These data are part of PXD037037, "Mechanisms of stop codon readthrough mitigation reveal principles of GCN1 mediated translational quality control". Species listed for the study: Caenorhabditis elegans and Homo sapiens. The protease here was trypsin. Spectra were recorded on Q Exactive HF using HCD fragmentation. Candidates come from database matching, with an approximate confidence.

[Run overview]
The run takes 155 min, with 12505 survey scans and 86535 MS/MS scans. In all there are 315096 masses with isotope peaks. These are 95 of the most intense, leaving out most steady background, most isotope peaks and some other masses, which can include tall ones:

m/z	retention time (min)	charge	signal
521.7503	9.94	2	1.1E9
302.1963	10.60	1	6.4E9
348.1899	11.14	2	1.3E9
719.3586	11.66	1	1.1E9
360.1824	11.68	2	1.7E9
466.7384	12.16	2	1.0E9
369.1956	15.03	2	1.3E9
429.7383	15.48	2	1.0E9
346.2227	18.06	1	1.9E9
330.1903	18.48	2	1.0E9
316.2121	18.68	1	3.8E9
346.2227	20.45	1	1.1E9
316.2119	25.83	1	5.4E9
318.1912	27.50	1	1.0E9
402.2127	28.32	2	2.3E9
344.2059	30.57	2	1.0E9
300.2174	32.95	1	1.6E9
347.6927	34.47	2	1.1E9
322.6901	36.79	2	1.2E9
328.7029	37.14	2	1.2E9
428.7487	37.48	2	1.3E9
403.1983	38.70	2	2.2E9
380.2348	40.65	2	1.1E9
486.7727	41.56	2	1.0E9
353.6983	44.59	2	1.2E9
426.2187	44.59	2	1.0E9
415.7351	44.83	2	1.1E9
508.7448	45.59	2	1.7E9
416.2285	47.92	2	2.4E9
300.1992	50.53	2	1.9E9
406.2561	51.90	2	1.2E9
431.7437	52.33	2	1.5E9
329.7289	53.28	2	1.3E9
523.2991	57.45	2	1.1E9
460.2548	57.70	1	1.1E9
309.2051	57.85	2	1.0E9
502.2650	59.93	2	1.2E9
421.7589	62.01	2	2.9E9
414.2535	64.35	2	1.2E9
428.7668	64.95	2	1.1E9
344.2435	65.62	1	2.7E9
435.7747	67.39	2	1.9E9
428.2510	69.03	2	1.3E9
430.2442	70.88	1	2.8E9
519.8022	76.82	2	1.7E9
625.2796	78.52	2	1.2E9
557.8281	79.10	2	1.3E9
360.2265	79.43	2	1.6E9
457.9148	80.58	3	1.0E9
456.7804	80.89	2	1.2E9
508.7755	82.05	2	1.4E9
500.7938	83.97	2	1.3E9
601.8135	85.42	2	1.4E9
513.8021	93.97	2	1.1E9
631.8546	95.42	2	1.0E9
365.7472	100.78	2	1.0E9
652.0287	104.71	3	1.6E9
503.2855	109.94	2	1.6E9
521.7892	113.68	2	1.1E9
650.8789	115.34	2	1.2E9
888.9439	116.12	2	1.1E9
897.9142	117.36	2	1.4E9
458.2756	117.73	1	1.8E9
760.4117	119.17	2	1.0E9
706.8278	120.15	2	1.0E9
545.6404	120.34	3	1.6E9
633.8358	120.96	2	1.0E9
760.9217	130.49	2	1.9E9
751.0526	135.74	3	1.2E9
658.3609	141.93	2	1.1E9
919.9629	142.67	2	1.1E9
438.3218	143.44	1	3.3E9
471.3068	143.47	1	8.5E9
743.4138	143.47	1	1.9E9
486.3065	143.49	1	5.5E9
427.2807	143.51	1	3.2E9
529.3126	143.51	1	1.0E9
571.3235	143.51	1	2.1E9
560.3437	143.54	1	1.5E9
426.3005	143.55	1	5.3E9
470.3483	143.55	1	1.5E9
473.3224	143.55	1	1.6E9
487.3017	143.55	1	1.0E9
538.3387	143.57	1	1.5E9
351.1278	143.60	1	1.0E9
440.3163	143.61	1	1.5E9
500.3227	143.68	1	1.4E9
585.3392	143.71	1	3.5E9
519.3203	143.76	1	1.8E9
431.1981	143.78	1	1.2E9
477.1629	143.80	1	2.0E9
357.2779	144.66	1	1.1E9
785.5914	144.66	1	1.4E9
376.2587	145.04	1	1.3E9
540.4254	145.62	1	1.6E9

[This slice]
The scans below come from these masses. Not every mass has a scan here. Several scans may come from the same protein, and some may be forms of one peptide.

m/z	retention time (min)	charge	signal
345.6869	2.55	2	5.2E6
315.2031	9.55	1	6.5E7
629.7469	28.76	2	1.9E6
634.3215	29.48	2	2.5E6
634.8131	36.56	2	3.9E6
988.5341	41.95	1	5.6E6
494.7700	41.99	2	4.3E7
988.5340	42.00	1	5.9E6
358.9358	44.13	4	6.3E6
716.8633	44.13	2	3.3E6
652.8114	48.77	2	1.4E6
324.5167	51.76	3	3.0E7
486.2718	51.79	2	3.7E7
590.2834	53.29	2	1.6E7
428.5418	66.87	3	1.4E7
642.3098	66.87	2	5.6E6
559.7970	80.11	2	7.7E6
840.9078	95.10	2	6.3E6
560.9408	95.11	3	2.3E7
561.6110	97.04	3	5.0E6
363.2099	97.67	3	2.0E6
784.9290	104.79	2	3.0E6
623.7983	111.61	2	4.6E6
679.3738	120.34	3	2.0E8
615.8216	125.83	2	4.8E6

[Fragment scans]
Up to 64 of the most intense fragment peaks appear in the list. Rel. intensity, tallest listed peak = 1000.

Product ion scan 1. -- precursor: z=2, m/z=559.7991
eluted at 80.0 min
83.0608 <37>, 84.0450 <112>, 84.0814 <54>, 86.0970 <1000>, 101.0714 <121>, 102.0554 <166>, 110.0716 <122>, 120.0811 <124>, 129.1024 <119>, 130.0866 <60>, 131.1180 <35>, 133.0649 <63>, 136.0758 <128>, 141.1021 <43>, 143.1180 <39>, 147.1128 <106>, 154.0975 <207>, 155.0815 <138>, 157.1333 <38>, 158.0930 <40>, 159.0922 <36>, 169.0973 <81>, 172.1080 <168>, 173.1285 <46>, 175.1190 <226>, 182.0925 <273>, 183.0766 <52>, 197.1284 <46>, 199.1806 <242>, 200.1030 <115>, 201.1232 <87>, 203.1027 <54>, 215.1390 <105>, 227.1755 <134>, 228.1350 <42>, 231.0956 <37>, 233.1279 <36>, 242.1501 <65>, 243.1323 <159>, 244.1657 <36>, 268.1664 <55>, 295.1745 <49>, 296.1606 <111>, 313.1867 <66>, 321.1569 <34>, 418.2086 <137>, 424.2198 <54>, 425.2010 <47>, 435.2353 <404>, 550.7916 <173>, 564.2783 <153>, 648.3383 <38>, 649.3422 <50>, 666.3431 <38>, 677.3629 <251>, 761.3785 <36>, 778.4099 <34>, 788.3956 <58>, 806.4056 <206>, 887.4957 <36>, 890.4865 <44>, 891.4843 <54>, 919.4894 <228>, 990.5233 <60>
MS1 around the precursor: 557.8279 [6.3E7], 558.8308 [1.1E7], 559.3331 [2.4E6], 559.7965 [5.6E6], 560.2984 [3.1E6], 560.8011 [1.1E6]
Peak identities: 175.12 [y1 +R]; 435.24 [y3 +PY]; 564.28 [y4 +E]; 677.36 [y5 +L]; 806.41 [y6 +E]; 919.49 [y7 +L]; 990.52 [y8 +A]; 200.10 [b2 +QA]; 313.19 [b3 +L]; 158.09 [y1-NH3]; 321.16 [y2-NH3]; 418.21 [y3-NH3]; 788.40 [y6-H2O]; 182.09 [b2-H2O]; 183.08 [b2-NH3]; 295.17 [b3-H2O]; 296.16 [b3-NH3]; 424.22 [b4-H2O]; 425.20 [b4-NH3]; 666.34 [b6-H2O]; 101.07 [a1]; 172.11 [a2]; 550.79 [p-H2O++]; 215.14 [int LE-CO]; 243.13 [int LE]; 84.05 [Imm-E-H2O]; 86.10 [Imm-L/I]; 102.06 [Imm-E]; 136.08 [Imm-Y]
Best match: QALELEPYR
How sure: 99%

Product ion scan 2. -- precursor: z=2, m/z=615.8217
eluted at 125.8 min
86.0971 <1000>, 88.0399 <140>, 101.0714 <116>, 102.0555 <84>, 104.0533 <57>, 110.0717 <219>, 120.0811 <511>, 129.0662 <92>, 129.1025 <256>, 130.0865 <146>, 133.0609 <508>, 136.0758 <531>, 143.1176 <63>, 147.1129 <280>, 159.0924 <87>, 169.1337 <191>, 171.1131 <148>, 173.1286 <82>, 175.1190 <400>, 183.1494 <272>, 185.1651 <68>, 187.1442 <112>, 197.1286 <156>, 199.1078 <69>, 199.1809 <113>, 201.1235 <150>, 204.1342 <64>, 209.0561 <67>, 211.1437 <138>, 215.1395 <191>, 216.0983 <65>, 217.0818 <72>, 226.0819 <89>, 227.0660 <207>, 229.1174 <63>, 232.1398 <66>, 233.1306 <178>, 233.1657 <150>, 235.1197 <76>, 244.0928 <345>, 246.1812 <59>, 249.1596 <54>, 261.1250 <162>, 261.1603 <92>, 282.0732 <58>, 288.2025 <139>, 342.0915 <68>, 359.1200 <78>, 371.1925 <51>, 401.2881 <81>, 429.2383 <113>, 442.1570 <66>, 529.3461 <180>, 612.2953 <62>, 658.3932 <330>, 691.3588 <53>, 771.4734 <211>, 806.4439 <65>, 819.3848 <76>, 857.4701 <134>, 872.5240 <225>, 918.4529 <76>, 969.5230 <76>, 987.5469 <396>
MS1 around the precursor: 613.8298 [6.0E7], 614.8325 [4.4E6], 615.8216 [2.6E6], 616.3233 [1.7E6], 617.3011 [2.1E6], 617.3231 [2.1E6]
Peak identities: 175.12 [y1 +R]; 288.20 [y2 +L]; 401.29 [y3 +L]; 529.35 [y4 +Q]; 658.39 [y5 +E]; 771.47 [y6 +L]; 872.52 [y7 +T]; 987.55 [y8 +D]; 244.09 [b2 +DQ]; 359.12 [b3 +D]; 226.08 [b2-H2O]; 227.07 [b2-NH3]; 342.09 [b3-NH3]; 442.16 [b4-H2O]; 88.04 [a1]; 216.10 [a2]; 371.19 [int LEQ]; 86.10 [Imm-L/I]; 101.07 [Imm-Q]; 102.06 [Imm-E]
Best match: DQDTLEQLLR
How sure: 99%

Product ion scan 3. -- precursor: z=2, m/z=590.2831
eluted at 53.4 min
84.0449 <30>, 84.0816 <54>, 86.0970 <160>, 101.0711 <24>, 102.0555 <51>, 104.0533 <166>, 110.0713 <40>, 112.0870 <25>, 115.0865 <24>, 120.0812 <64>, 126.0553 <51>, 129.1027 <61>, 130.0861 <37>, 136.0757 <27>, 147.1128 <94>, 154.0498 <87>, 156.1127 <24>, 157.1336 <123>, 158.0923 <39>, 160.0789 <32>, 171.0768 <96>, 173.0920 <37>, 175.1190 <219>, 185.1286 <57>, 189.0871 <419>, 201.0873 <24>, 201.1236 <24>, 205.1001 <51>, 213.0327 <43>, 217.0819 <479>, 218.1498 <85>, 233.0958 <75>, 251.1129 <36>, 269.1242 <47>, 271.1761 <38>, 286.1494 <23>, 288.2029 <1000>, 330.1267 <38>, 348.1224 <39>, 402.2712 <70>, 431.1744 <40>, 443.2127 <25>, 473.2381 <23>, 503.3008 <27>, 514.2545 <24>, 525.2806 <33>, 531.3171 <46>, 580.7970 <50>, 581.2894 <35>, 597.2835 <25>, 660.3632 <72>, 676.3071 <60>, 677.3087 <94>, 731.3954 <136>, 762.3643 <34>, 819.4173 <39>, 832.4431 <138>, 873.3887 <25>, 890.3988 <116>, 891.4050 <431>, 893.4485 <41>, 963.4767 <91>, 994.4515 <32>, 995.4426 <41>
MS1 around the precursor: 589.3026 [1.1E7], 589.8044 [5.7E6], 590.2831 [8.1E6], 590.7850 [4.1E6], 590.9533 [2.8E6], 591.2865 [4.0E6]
Peak identities: 147.11 [y1 +K]; 218.15 [y2 +A]; 402.27 [y4 +LA]; 531.32 [y5 +E]; 660.36 [y6 +E]; 731.40 [y7 +A]; 832.44 [y8 +T]; 963.48 [y9 +M]; 217.08 [b2 +SE]; 348.12 [b3 +M]; 129.10 [y1-H2O]; 130.09 [y1-NH3]; 201.12 [y2-NH3]; 271.18 [y3-H2O]; 473.24 [y9-H2O++]; 189.09 [a2]; 330.13 [int AEE]; 431.17 [int TAEE]; 443.21 [int AEEL]; 84.04 [Imm-E-H2O]; 84.08 [Imm-K-NH3]; 86.10 [Imm-L/I]; 102.06 [Imm-E]; 104.05 [Imm-M]
Best match: SEMTAEELAAK
How sure: 99%

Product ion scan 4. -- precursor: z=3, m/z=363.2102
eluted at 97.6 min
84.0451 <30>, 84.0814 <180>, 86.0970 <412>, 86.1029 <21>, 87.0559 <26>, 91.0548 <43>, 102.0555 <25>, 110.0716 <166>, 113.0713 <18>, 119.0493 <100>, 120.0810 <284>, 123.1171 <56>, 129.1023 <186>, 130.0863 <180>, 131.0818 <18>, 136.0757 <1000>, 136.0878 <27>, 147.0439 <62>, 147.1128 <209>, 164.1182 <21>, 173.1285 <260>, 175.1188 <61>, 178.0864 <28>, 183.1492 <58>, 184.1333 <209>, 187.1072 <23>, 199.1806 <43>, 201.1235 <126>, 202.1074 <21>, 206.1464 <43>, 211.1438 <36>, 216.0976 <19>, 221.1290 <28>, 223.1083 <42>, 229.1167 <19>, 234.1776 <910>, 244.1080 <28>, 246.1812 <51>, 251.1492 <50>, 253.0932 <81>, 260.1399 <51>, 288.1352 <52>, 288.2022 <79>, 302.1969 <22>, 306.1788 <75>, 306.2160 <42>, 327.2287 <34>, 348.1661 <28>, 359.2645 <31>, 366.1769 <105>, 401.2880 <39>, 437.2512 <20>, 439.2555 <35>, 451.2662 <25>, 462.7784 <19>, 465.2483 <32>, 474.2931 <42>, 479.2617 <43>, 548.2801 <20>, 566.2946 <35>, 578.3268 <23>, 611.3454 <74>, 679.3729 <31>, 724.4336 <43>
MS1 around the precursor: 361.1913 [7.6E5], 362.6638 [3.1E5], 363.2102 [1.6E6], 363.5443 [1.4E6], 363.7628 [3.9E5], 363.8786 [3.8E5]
Peak identities: 147.11 [y1 +K]; 246.18 [y2 +V]; 359.26 [y3 +L]; 474.29 [y4 +D]; 611.35 [y5 +H]; 306.18 [y5++]; 724.43 [y6 +L]; 462.78 [y8++ +SL]; 129.10 [y1-H2O]; 130.09 [y1-NH3]; 223.11 [a2]; 366.18 [int LHD]; 451.27 [int SLLH]; 465.25 [int HDLV]; 479.26 [int LLHD]; 84.08 [Imm-K-NH3]; 86.10 [Imm-L/I]; 110.07 [Imm-H]; 136.08 [Imm-Y]
Best match: YSLLHDLVK
How sure: 99%

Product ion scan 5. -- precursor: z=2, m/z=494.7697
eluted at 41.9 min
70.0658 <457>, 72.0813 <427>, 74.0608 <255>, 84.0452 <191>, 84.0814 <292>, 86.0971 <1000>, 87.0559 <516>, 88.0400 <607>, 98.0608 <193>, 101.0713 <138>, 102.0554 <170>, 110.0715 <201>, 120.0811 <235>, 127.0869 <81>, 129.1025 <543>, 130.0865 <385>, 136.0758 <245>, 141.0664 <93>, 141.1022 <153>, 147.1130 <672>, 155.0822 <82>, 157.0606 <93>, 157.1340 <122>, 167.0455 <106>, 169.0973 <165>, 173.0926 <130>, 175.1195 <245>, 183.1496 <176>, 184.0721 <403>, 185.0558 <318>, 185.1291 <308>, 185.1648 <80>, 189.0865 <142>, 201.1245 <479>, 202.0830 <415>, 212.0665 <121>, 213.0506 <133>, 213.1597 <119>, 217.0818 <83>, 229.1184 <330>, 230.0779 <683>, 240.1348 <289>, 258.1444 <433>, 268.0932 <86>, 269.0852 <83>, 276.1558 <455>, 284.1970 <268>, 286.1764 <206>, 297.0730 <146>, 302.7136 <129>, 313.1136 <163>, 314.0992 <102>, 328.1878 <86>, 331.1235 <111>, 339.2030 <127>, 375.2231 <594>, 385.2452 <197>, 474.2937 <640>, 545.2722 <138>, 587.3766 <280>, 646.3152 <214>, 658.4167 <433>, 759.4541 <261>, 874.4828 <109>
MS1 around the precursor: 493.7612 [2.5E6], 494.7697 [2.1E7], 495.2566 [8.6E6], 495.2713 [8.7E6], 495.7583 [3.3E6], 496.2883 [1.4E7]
Peak identities: 147.11 [y1 +K]; 276.16 [y2 +E]; 375.22 [y3 +V]; 474.29 [y4 +V]; 587.38 [y5 +I]; 658.42 [y6 +A]; 759.45 [y7 +T]; 874.48 [y8 +D]; 230.08 [b2 +ND]; 331.12 [b3 +T]; 129.10 [y1-H2O]; 130.09 [y1-NH3]; 258.14 [y2-H2O]; 212.07 [b2-H2O]; 213.05 [b2-NH3]; 313.11 [b3-H2O]; 314.10 [b3-NH3]; 87.06 [a1]; 202.08 [a2]; 155.08 [int TA-H2O]; 157.13 [int AI-CO]; 173.09 [int TA]; 185.13 [int AI]; 185.16 [int IV-CO]; 189.09 [int DT-CO]; 201.12 [int VE-CO]; 213.16 [int IV]; 217.08 [int DT]; 229.12 [int VE]; 284.20 [int AIV]; 286.18 [int TAI]; 328.19 [int VVE]; 385.25 [int TAIV]; 72.08 [Imm-V]; 74.06 [Imm-T]; 84.05 [Imm-E-H2O]; 84.08 [Imm-K-NH3]; 86.10 [Imm-L/I]; 88.04 [Imm-D]; 102.06 [Imm-E]
Best match: NDTAIVVEK
How sure: 99%

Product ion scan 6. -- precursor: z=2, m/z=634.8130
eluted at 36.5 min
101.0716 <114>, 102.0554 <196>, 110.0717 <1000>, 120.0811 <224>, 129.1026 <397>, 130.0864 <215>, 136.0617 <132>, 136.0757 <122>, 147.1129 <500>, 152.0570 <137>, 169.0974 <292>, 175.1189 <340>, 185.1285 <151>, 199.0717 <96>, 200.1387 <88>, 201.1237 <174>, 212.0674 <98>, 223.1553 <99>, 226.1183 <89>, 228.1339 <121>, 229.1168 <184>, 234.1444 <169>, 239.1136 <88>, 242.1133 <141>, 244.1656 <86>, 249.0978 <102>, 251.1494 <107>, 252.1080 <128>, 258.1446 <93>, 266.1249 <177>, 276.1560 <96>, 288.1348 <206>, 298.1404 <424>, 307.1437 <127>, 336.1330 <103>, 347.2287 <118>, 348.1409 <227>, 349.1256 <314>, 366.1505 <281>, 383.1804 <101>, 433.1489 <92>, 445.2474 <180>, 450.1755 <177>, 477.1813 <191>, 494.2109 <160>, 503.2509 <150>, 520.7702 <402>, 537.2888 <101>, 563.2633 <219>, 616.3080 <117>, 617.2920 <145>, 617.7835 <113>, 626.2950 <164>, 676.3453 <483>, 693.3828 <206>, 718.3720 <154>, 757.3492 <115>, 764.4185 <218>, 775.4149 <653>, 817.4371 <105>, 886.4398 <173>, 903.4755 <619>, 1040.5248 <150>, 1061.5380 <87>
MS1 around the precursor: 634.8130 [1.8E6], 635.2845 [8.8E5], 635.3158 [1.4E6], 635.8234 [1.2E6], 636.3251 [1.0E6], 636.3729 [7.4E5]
Peak identities: 175.12 [y1 +R]; 450.18 [y3 +N(deam)C(cam)]; 563.26 [y4 +I]; 676.35 [y5 +L]; 775.41 [y6 +V]; 903.48 [y7 +Q]; 1040.52 [y8 +H]; 520.77 [y8++]; 366.15 [b3 +NNH]; 494.21 [b4 +Q]; 433.15 [y3-NH3]; 886.44 [y7-NH3]; 212.07 [b2-NH3]; 348.14 [b3-H2O]; 349.13 [b3-NH3]; 477.18 [b4-NH3]; 288.13 [b5-H2O++]; 626.30 [p-NH3++]; 200.14 [int QV-CO]; 201.12 [int IN(deam)-CO]; 228.13 [int QV]; 229.12 [int IN(deam)]; 252.11 [int NH]; 266.12 [int HQ]; 101.07 [Imm-Q]; 110.07 [Imm-H]
Best match: NNHQVLIN(deam)C(cam)R
How sure: 98%

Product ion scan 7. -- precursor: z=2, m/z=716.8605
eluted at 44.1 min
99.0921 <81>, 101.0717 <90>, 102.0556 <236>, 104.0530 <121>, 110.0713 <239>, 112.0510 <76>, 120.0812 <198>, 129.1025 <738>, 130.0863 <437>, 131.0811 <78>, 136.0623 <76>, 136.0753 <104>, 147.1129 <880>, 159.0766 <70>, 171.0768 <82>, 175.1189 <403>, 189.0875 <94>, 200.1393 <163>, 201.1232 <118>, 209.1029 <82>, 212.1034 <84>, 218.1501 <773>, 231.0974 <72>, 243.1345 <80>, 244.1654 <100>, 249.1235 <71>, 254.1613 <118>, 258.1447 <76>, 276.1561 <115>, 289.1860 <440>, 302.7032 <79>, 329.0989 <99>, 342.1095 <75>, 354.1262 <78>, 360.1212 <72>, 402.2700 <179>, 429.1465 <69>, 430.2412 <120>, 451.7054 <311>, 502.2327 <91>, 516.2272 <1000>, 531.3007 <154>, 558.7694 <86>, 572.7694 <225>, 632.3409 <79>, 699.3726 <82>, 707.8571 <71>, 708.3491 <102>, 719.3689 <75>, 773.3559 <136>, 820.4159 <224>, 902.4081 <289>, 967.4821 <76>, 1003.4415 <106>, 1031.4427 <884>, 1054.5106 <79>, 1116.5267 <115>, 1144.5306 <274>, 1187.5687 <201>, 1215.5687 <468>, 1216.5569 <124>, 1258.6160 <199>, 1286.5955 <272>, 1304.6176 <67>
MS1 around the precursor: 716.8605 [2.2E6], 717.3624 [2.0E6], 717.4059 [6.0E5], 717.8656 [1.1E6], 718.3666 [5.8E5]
Compared with scan 3, this peptide measures about 253.15 Da heavier. Shared peaks include that scan's y1, y2 and y4.
Peak identities: 147.11 [y1 +K]; 218.15 [y2 +A]; 289.19 [y3 +A]; 402.27 [y4 +L]; 254.16 [b2 +PR]; 773.36 [b7]; 902.41 [b8 +E]; 451.71 [b8++]; 1031.44 [b9 +E]; 516.23 [b9++]; 1144.53 [b10 +L]; 572.77 [b10++]; 1215.57 [b11 +A]; 1286.60 [b12 +A]; 129.10 [y1-H2O]; 130.09 [y1-NH3]; 200.14 [y2-H2O]; 201.12 [y2-NH3]; 1187.57 [a11]; 1258.62 [a12]; 707.86 [p-H2O++]; 708.35 [p-NH3++]; 243.13 [int EL]; 102.06 [Imm-E]; 104.05 [Imm-M]
Best match: PRSEMTAEELAAK
How sure: 99%

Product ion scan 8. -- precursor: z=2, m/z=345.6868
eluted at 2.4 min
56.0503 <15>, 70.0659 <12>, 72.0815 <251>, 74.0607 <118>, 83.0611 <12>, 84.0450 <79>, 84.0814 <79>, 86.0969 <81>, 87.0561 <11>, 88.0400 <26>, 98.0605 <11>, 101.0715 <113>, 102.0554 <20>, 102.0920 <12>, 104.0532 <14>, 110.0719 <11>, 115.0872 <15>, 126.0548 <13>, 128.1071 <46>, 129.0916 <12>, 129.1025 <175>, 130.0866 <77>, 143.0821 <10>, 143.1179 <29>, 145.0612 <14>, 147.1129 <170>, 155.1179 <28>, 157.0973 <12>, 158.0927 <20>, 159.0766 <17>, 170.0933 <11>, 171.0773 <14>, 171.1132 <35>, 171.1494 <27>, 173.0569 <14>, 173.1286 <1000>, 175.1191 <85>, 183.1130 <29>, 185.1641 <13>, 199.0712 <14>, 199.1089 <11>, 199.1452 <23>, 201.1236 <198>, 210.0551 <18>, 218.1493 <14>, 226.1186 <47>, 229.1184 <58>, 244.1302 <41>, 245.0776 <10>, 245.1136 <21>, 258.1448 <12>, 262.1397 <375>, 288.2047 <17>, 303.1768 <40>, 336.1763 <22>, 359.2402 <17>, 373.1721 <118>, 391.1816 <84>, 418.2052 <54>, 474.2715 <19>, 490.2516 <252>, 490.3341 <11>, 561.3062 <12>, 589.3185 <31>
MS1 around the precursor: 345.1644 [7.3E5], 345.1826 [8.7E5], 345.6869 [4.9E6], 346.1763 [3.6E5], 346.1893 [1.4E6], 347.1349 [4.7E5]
Peak identities: no assignments
Best match: none found

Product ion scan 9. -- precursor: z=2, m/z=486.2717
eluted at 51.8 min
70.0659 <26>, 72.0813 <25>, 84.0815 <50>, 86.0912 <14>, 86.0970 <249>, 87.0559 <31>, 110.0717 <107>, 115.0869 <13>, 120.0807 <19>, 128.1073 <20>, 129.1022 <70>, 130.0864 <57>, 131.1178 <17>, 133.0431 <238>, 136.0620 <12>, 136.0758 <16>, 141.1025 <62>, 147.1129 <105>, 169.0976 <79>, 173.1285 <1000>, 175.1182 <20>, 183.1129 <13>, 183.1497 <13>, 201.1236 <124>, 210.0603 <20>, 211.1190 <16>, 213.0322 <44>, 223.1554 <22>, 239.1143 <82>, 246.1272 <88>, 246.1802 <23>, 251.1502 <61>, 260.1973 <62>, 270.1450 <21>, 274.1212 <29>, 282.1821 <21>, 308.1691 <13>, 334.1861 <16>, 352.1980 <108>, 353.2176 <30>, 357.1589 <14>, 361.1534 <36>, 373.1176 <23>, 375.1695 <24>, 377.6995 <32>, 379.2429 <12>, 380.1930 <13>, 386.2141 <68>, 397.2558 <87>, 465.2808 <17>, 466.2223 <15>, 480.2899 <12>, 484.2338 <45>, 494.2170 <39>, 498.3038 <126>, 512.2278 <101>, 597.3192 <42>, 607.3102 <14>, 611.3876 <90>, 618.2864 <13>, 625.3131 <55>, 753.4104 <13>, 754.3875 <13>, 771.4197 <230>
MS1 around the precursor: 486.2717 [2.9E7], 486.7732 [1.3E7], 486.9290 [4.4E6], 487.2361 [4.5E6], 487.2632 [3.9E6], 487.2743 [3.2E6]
Peak identities: 147.11 [y1 +K]; 260.20 [y2 +L]; 397.26 [y3 +H]; 498.30 [y4 +T]; 611.39 [y5 +I]; 771.42 [y6 +C(cam)]; 386.21 [y6++]; 201.12 [b2 +SL]; 361.15 [b3 +C(cam)]; 129.10 [y1-H2O]; 130.09 [y1-NH3]; 379.24 [y3-H2O]; 480.29 [y4-H2O]; 753.41 [y6-H2O]; 754.39 [y6-NH3]; 377.70 [y6-NH3++]; 183.11 [b2-H2O]; 173.13 [a2]; 211.12 [int TH-CO]; 223.16 [int HL-CO]; 239.11 [int TH]; 246.13 [int LC(cam)-CO]; 251.15 [int HL]; 274.12 [int LC(cam)]; 334.19 [int ITH-H2O]; 352.20 [int ITH]; 357.16 [int C(cam)IT-H2O]; 375.17 [int C(cam)IT]; 465.28 [int ITHL]; 512.23 [int C(cam)ITH]; 84.08 [Imm-K-NH3]; 86.10 [Imm-L/I]; 110.07 [Imm-H]; 133.04 [Imm-C(cam)]
Best match: SLC(cam)ITHLK
How sure: 99%

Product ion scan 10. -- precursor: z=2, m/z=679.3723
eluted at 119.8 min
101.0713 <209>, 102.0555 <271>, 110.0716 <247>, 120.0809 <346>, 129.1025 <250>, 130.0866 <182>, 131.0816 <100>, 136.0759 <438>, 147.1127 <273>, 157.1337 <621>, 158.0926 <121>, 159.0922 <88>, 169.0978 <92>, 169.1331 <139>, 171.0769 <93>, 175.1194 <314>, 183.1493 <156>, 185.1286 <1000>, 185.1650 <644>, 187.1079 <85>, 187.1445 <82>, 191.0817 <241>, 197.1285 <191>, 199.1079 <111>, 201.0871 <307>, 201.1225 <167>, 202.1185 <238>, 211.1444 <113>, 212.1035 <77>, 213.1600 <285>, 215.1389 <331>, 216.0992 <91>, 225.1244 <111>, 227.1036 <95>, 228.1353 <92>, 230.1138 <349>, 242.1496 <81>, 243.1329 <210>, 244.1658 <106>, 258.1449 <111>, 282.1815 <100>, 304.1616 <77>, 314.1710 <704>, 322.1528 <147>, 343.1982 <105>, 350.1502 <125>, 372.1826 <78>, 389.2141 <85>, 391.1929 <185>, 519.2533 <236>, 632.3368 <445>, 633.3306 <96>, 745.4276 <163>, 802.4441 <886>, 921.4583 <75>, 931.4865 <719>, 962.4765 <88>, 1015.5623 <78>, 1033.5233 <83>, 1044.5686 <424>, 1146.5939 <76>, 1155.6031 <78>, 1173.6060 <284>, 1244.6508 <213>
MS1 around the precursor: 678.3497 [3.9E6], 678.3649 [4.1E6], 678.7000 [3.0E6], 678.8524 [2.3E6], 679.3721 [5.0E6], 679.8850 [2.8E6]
Peak identities: 175.12 [y1 +R]; 304.16 [y2 +E]; 391.19 [y3 +S]; 519.25 [y4 +Q]; 632.34 [y5 +L]; 745.43 [y6 +L]; 802.44 [y7 +G]; 931.49 [y8 +E]; 1044.57 [y9 +L]; 1173.61 [y10 +E]; 1244.65 [y11 +A]; 185.13 [b2 +IA]; 314.17 [b3 +E]; 158.09 [y1-NH3]; 1155.60 [y10-H2O]; 157.13 [a2]; 201.09 [int AE]; 215.14 [int EL-CO]; 216.10 [int QS]; 225.12 [int EL-H2O]; 242.15 [int LQ]; 243.13 [int EL]; 101.07 [Imm-Q]; 102.06 [Imm-E]
Best match: IAELEGLLQSER
How sure: 99%

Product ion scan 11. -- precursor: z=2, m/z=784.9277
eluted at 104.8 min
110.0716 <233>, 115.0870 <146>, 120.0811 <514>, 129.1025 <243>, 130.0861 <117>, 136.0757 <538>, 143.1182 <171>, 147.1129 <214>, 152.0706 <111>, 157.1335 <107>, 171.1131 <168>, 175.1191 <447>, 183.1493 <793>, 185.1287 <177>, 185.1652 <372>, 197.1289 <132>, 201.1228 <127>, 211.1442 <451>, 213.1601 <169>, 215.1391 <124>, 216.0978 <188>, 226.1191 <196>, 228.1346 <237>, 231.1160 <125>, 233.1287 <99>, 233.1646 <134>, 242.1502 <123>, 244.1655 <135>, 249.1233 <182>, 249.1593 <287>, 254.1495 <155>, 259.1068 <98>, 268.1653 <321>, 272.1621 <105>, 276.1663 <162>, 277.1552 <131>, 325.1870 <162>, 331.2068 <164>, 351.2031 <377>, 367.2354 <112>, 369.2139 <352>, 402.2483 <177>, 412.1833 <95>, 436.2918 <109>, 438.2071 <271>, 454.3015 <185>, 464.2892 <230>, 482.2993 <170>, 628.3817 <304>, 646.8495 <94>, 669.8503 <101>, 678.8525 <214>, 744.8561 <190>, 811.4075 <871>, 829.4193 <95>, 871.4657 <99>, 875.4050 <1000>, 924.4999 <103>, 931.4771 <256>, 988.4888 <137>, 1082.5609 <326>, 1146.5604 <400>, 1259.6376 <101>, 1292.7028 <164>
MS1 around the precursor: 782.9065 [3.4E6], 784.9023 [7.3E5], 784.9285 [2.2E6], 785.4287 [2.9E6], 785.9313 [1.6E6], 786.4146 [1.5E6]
Peak identities: 175.12 [y1 +R]; 402.25 [y3 +VQ]; 875.41 [y7]; 438.21 [y7++]; 988.49 [y8 +L]; 1146.56 [y10 +GT]; 1259.64 [y11 +L]; 678.85 [y12++ +P]; 213.16 [b2 +LV]; 811.41 [y7-CH4SO]; 1082.56 [y10-CH4SO]; 1292.70 [y12-CH4SO]; 646.85 [y12-CH4SO++]; 669.85 [y12-H2O++]; 185.17 [a2]; 254.15 [int LGT-H2O]; 268.17 [int PLG]; 272.16 [int LGT]; 367.24 [int VPLG]; 369.21 [int PLGT]; 482.30 [int PLGTL]
Best match: LVPLGTLPM(ox)NDVQR
How sure: 99%

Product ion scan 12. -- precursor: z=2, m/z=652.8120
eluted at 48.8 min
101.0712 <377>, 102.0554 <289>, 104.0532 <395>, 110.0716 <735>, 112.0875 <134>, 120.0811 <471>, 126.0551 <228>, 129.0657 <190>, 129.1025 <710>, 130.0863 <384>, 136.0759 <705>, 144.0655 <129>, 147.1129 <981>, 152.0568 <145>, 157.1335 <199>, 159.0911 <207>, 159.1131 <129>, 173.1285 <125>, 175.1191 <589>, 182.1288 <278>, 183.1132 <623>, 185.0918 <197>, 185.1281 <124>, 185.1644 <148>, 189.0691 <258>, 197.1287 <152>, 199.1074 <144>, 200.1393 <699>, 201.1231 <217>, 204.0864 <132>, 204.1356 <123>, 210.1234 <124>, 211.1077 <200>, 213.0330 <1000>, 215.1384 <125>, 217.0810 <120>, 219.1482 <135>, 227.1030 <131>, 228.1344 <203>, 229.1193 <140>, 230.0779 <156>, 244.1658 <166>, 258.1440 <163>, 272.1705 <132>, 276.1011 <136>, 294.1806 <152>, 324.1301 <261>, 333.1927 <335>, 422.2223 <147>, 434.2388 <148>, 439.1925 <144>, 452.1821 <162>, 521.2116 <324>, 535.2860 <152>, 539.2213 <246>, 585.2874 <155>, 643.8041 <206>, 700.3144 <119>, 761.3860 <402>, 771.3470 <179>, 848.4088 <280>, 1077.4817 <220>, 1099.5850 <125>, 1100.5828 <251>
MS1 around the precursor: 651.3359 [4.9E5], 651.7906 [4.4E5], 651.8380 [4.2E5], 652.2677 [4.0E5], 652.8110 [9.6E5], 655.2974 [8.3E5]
Peak identities: 147.11 [y1 +K]; 333.19 [y2 +W]; 434.24 [y3 +T]; 535.29 [y4 +T]; 761.39 [y6 +PE]; 848.41 [y7 +S]; 1077.48 [y9 +ND]; 228.13 [b2 +QV]; 129.10 [y1-H2O]; 130.09 [y1-NH3]; 210.12 [b2-H2O]; 211.11 [b2-NH3]; 439.19 [b4-H2O]; 101.07 [a1]; 200.14 [a2]; 643.80 [p-H2O++]; 102.06 [Imm-E]; 159.09 [Imm-W]
Best match: QVNDSPETTWK
How sure: 99%

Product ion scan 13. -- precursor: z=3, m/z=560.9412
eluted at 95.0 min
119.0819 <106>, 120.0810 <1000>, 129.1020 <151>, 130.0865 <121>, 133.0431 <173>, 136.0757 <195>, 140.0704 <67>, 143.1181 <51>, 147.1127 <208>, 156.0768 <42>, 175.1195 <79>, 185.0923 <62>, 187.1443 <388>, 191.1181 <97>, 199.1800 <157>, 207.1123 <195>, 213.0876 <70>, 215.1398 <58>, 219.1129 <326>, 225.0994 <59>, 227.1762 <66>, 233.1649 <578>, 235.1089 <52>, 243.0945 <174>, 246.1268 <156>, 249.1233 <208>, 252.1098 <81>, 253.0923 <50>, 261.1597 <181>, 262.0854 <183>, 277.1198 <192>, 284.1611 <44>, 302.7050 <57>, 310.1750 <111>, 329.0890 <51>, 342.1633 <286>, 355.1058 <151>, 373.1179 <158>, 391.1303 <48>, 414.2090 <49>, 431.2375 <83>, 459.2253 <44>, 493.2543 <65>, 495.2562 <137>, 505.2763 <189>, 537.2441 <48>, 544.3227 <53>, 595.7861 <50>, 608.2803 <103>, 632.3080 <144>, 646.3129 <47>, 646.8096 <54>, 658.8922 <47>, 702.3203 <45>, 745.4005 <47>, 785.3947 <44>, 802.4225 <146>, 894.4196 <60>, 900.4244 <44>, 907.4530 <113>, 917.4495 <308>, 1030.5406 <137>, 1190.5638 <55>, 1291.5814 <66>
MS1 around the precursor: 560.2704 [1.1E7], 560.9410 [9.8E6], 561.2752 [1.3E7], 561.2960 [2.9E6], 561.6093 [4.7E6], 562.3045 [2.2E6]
Peak identities: 147.11 [y1 +K]; 310.18 [y2 +Y]; 495.26 [y4 +NA]; 745.40 [y6 +LH]; 802.42 [y7 +G]; 917.45 [y8 +D]; 459.23 [y8++]; 1030.54 [y9 +I]; 1190.56 [y10 +C(cam)]; 595.79 [y10++]; 646.31 [y11++ +T]; 261.16 [b2 +IF]; 129.10 [y1-H2O]; 130.09 [y1-NH3]; 785.39 [y7-NH3]; 900.42 [y8-NH3]; 702.32 [y12-NH3++]; 233.16 [a2]; 207.11 [int AY-CO]; 235.11 [int AY]; 249.12 [int FE-CO]; 252.11 [int HN]; 262.09 [int TC(cam)]; 277.12 [int FE]; 373.12 [int ETC(cam)-H2O]; 391.13 [int ETC(cam)]; 120.08 [Imm-F]; 133.04 [Imm-C(cam)]; 136.08 [Imm-Y]; 646.81 [y11++ isotope]
Best match: IFETC(cam)IDGLHNAYK
How sure: 99%

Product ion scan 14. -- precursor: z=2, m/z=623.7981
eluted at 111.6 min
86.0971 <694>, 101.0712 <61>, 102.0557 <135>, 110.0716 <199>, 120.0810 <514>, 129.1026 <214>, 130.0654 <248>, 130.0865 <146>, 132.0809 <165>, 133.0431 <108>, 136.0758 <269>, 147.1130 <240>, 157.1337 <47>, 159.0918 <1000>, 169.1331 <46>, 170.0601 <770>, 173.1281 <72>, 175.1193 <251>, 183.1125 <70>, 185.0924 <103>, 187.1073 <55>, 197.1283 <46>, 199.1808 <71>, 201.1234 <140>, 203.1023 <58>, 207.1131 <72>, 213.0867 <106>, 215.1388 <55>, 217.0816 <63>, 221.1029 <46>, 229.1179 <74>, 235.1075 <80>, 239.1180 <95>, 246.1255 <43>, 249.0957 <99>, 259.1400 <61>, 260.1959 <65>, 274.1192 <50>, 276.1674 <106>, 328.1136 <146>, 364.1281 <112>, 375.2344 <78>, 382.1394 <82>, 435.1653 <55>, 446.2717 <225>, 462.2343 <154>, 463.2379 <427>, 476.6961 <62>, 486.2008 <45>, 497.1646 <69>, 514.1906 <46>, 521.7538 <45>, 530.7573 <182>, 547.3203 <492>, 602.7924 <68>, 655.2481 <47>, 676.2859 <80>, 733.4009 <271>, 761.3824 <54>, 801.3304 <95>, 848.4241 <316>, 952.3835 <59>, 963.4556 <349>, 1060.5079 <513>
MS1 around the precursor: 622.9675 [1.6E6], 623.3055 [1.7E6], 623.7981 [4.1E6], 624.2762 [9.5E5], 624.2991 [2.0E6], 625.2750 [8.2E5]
Peak identities: 175.12 [y1 +R]; 276.17 [y2 +T]; 375.23 [y3 +V]; 446.27 [y4 +A]; 547.32 [y5 +T]; 733.40 [y6 +W]; 848.42 [y7 +D]; 963.46 [y8 +D]; 1060.51 [y9 +P]; 530.76 [y9++]; 514.19 [b4]; 259.14 [y2-NH3]; 521.75 [y9-H2O++]; 486.20 [a4]; 328.11 [int PDD]; 159.09 [Imm-W]
Best match: WPDDWTAVTR
How sure: 99%

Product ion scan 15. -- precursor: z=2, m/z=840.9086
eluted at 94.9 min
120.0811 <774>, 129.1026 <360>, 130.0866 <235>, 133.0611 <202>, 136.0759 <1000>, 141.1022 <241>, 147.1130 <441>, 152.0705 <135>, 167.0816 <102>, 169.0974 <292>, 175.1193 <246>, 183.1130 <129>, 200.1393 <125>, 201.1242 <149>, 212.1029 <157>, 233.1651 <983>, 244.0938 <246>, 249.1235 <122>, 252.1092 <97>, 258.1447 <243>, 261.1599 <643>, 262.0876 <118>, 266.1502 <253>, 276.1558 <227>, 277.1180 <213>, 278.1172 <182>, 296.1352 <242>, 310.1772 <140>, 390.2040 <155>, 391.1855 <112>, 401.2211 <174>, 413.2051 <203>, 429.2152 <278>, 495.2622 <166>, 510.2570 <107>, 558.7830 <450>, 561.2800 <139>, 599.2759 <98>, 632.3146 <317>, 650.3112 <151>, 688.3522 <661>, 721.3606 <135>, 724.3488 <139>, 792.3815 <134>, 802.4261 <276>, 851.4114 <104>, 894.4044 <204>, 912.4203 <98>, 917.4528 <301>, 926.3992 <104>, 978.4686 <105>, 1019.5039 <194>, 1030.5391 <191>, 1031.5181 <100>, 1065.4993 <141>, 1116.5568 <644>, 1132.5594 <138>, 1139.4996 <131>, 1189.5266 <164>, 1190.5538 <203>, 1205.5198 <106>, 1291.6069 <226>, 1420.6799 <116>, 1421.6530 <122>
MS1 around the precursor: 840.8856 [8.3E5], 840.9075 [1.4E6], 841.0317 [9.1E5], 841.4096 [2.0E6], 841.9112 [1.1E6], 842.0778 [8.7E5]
The same neutral mass as scan 13, in a different charge state and at about the same time. Recurring here: scan 13's b2, y1, y2, y4, y7, y8, y9 and y10.
Peak identities: 147.11 [y1 +K]; 310.18 [y2 +Y]; 495.26 [y4 +NA]; 632.31 [y5 +H]; 802.43 [y7 +GL]; 917.45 [y8 +D]; 1030.54 [y9 +I]; 1190.55 [y10 +C(cam)]; 1291.61 [y11 +T]; 1420.68 [y12 +E]; 261.16 [b2 +IF]; 390.20 [b3 +E]; 129.10 [y1-H2O]; 130.09 [y1-NH3]; 233.17 [a2]; 249.12 [int FE-CO]; 252.11 [int HN]; 262.09 [int TC(cam)]; 277.12 [int FE]; 120.08 [Imm-F]; 136.08 [Imm-Y]
Best match: IFETC(cam)IDGLHNAYK
How sure: 99%

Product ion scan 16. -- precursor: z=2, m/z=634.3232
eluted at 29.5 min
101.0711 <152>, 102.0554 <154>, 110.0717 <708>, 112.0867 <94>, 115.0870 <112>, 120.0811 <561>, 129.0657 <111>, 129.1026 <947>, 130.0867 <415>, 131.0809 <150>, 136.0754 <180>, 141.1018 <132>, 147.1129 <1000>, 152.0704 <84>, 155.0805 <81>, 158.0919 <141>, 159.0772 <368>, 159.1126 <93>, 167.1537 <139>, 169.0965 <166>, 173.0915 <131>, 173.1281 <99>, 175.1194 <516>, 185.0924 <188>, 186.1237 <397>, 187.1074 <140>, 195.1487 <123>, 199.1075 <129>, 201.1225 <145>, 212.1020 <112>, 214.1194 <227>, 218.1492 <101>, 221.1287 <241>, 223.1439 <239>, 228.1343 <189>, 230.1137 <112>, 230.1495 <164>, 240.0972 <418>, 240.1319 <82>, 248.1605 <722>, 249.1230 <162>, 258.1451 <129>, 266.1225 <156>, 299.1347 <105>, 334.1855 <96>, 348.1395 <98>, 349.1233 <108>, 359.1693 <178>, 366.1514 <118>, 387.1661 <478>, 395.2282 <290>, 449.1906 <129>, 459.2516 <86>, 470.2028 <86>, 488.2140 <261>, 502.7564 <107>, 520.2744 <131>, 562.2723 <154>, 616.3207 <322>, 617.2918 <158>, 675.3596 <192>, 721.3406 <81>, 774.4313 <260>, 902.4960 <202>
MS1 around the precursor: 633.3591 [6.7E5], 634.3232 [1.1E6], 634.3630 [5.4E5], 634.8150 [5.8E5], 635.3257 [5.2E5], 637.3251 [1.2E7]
Compared with scan 6, the neutral mass is about 0.98 Da lighter. Recurring here: scan 6's b3 and y1. Moved by the same mass: that scan's y3 to 449.19, y4 to 562.27, y5 to 675.36, y6 to 774.43, y7 to 902.50.
Peak identities: 175.12 [y1 +R]; 449.19 [y3 +NC(cam)]; 562.27 [y4 +I]; 675.36 [y5 +L]; 774.43 [y6 +V]; 902.50 [y7 +Q]; 520.27 [y8++ +H]; 366.15 [b3 +NNH]; 158.09 [y1-NH3]; 348.14 [b3-H2O]; 349.12 [b3-NH3]; 101.07 [Imm-Q]; 110.07 [Imm-H]; 112.09 [Imm-R-NH3]
Best match: NNHQVLINC(cam)R
How sure: 99%

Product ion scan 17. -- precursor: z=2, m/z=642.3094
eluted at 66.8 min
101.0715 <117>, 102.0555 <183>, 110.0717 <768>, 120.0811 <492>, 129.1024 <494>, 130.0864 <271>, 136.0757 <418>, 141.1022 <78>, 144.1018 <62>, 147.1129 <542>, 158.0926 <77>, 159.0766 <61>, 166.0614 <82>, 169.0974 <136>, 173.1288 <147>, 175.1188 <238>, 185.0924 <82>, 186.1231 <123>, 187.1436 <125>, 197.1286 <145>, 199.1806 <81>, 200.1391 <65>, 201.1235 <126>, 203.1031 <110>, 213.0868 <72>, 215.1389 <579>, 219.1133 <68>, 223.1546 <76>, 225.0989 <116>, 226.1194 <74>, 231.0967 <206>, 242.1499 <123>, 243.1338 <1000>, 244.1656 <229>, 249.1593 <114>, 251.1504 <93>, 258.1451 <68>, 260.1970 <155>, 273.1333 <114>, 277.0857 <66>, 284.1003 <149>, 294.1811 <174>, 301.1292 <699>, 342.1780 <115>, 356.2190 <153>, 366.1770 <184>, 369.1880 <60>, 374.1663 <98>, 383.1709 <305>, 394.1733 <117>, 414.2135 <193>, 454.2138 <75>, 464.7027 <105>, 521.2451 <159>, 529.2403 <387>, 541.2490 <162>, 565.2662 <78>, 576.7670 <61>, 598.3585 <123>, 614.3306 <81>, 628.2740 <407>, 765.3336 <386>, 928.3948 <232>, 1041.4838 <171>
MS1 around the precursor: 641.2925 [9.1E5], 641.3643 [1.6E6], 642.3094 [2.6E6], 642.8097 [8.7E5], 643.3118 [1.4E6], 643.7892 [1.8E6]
Peak identities: 147.11 [y1 +K]; 294.18 [y2 +F]; 454.21 [y3 +C(cam)]; 541.25 [y4 +S]; 628.27 [y5 +S]; 765.33 [y6 +H]; 383.17 [y6++]; 928.39 [y7 +Y]; 464.70 [y7++]; 1041.48 [y8 +L]; 521.25 [y8++]; 243.13 [b2 +LE]; 356.22 [b3 +L]; 129.10 [y1-H2O]; 130.09 [y1-NH3]; 374.17 [y6-H2O++]; 576.77 [y9-H2O++]; 215.14 [a2]; 225.10 [int HS]; 273.13 [int YH-CO]; 301.13 [int YH]; 414.21 [int LYH]; 102.06 [Imm-E]; 110.07 [Imm-H]; 120.08 [Imm-F]; 136.08 [Imm-Y]
Best match: LELYHSSC(cam)FK
How sure: 99%

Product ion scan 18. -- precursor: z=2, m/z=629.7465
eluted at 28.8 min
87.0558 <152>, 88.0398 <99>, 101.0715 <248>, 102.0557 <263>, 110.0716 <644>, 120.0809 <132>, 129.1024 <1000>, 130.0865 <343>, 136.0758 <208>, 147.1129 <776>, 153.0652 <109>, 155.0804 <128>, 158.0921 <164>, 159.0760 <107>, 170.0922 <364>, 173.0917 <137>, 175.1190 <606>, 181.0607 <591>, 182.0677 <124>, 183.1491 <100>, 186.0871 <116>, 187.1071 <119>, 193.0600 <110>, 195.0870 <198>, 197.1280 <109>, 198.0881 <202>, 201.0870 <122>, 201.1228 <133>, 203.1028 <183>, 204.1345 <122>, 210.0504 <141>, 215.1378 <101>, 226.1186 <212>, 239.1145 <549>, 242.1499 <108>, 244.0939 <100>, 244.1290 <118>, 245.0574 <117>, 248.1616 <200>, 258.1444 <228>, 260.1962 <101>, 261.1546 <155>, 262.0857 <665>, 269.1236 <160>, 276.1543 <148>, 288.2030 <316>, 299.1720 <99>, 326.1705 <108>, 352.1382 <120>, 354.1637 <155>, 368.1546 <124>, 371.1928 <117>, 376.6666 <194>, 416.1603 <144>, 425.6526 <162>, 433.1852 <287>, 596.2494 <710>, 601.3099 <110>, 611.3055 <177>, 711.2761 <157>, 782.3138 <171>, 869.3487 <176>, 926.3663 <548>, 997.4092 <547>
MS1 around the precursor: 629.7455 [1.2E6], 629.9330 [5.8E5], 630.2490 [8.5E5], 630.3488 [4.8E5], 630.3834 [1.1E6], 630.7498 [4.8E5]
Peak identities: no assignments
Best match: unidentified

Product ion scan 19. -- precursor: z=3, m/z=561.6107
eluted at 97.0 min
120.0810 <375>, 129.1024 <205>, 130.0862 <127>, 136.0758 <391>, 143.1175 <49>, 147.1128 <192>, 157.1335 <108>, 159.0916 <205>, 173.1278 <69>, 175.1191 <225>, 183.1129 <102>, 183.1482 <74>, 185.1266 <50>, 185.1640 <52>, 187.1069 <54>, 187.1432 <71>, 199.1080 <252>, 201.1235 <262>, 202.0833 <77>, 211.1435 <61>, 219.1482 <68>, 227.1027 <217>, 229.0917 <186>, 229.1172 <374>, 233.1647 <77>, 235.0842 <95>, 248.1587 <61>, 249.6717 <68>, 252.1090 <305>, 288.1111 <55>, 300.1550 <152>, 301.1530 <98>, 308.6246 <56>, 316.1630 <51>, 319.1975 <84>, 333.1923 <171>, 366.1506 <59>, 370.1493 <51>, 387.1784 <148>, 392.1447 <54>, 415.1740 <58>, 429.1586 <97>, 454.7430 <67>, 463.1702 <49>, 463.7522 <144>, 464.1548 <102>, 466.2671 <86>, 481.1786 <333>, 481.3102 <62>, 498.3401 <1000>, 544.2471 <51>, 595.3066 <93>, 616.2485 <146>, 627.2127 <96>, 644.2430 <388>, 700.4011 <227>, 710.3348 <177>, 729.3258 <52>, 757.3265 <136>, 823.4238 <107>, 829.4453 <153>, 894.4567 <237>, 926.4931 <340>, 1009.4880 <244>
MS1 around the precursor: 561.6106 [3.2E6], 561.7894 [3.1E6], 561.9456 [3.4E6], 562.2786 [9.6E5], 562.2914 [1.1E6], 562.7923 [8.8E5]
Peak identities: 175.12 [y1 +R]; 498.34 [y4 +PLL]; 249.67 [y4++]; 700.40 [y6 +SD]; 829.45 [y7 +E]; 926.49 [y8 +P]; 463.75 [y8++]; 252.11 [b2 +NH]; 366.15 [b3 +N]; 481.18 [b4 +D]; 644.24 [b5 +Y]; 757.33 [b6 +L]; 481.31 [y4-NH3]; 454.74 [y8-H2O++]; 235.08 [b2-NH3]; 463.17 [b4-H2O]; 464.15 [b4-NH3]; 627.21 [b5-NH3]; 616.25 [a5]; 183.15 [int LP-CO]; 199.11 [int PE-CO]; 211.14 [int LP]; 227.10 [int PE]; 429.16 [int PESD]; 136.08 [Imm-Y]
Best match: NHNDYLPESDPLLR
How sure: 99%

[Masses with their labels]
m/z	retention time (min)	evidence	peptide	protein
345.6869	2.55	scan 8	unassigned	-
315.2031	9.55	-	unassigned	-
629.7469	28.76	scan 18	unassigned	-
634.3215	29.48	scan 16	NNHQVLINC(cam)R	snr-4
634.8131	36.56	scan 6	NNHQVLIN(deam)C(cam)R	snr-4
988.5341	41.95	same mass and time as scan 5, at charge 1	NDTAIVVEK	unc-60
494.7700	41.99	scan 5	NDTAIVVEK	unc-60
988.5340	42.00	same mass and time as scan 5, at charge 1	NDTAIVVEK	unc-60
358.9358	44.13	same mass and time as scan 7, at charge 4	PRSEMTAEELAAK	snr-4
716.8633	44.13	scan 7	PRSEMTAEELAAK	snr-4
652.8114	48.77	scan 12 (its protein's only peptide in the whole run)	QVNDSPETTWK	Peptidase C1A papain C-terminal domain-containing protein (V6CLS8) (rests on one peptide)
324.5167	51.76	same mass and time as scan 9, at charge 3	SLC(cam)ITHLK	DUF19 domain-containing protein (Q20790)
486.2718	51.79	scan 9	SLC(cam)ITHLK	DUF19 domain-containing protein (Q20790)
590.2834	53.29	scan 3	SEMTAEELAAK	snr-4
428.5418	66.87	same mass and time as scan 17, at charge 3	LELYHSSC(cam)FK	DUF19 domain-containing protein (Q20790)
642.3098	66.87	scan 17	LELYHSSC(cam)FK	DUF19 domain-containing protein (Q20790)
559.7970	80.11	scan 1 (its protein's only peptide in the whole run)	QALELEPYR	Transmembrane protein (Q966H1) (rests on one peptide)
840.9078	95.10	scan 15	IFETC(cam)IDGLHNAYK	DUF19 domain-containing protein (Q20790)
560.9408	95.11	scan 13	IFETC(cam)IDGLHNAYK	DUF19 domain-containing protein (Q20790)
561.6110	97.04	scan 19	NHNDYLPESDPLLR	gcy-28
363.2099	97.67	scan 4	YSLLHDLVK	gcy-28
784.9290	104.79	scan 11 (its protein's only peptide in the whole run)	LVPLGTLPM(ox)NDVQR	acsd-1 (rests on one peptide)
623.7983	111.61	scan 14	WPDDWTAVTR	map-1
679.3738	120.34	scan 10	IAELEGLLQSER	cebp-1
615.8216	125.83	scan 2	DQDTLEQLLR	cebp-1

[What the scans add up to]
- Scans 2 and 10: 2 peptides of CCAAT/enhancer-binding protein homolog 1 (cebp-1, Q18909). These scans cover residues 272-283 and 289-298 of its 319 residues.
- Scans 3, 6, 7 and 16: 3 peptides of Probable small nuclear ribonucleoprotein Sm D2 (snr-4, Q18786). These scans cover residues 7-19 and 38-47 of its 118 residues.
- Scans 4 and 19: 2 peptides of Receptor-type guanylate cyclase gcy-28 (gcy-28, Q86GV3). These scans cover residues 577-590 and 831-839 of its 1276 residues.
- Scans 9, 13, 15 and 17: 3 peptides of DUF19 domain-containing protein (CELE_F54F7.3, Q20790). These scans cover residues 40-61 and 81-90 of its 189 residues.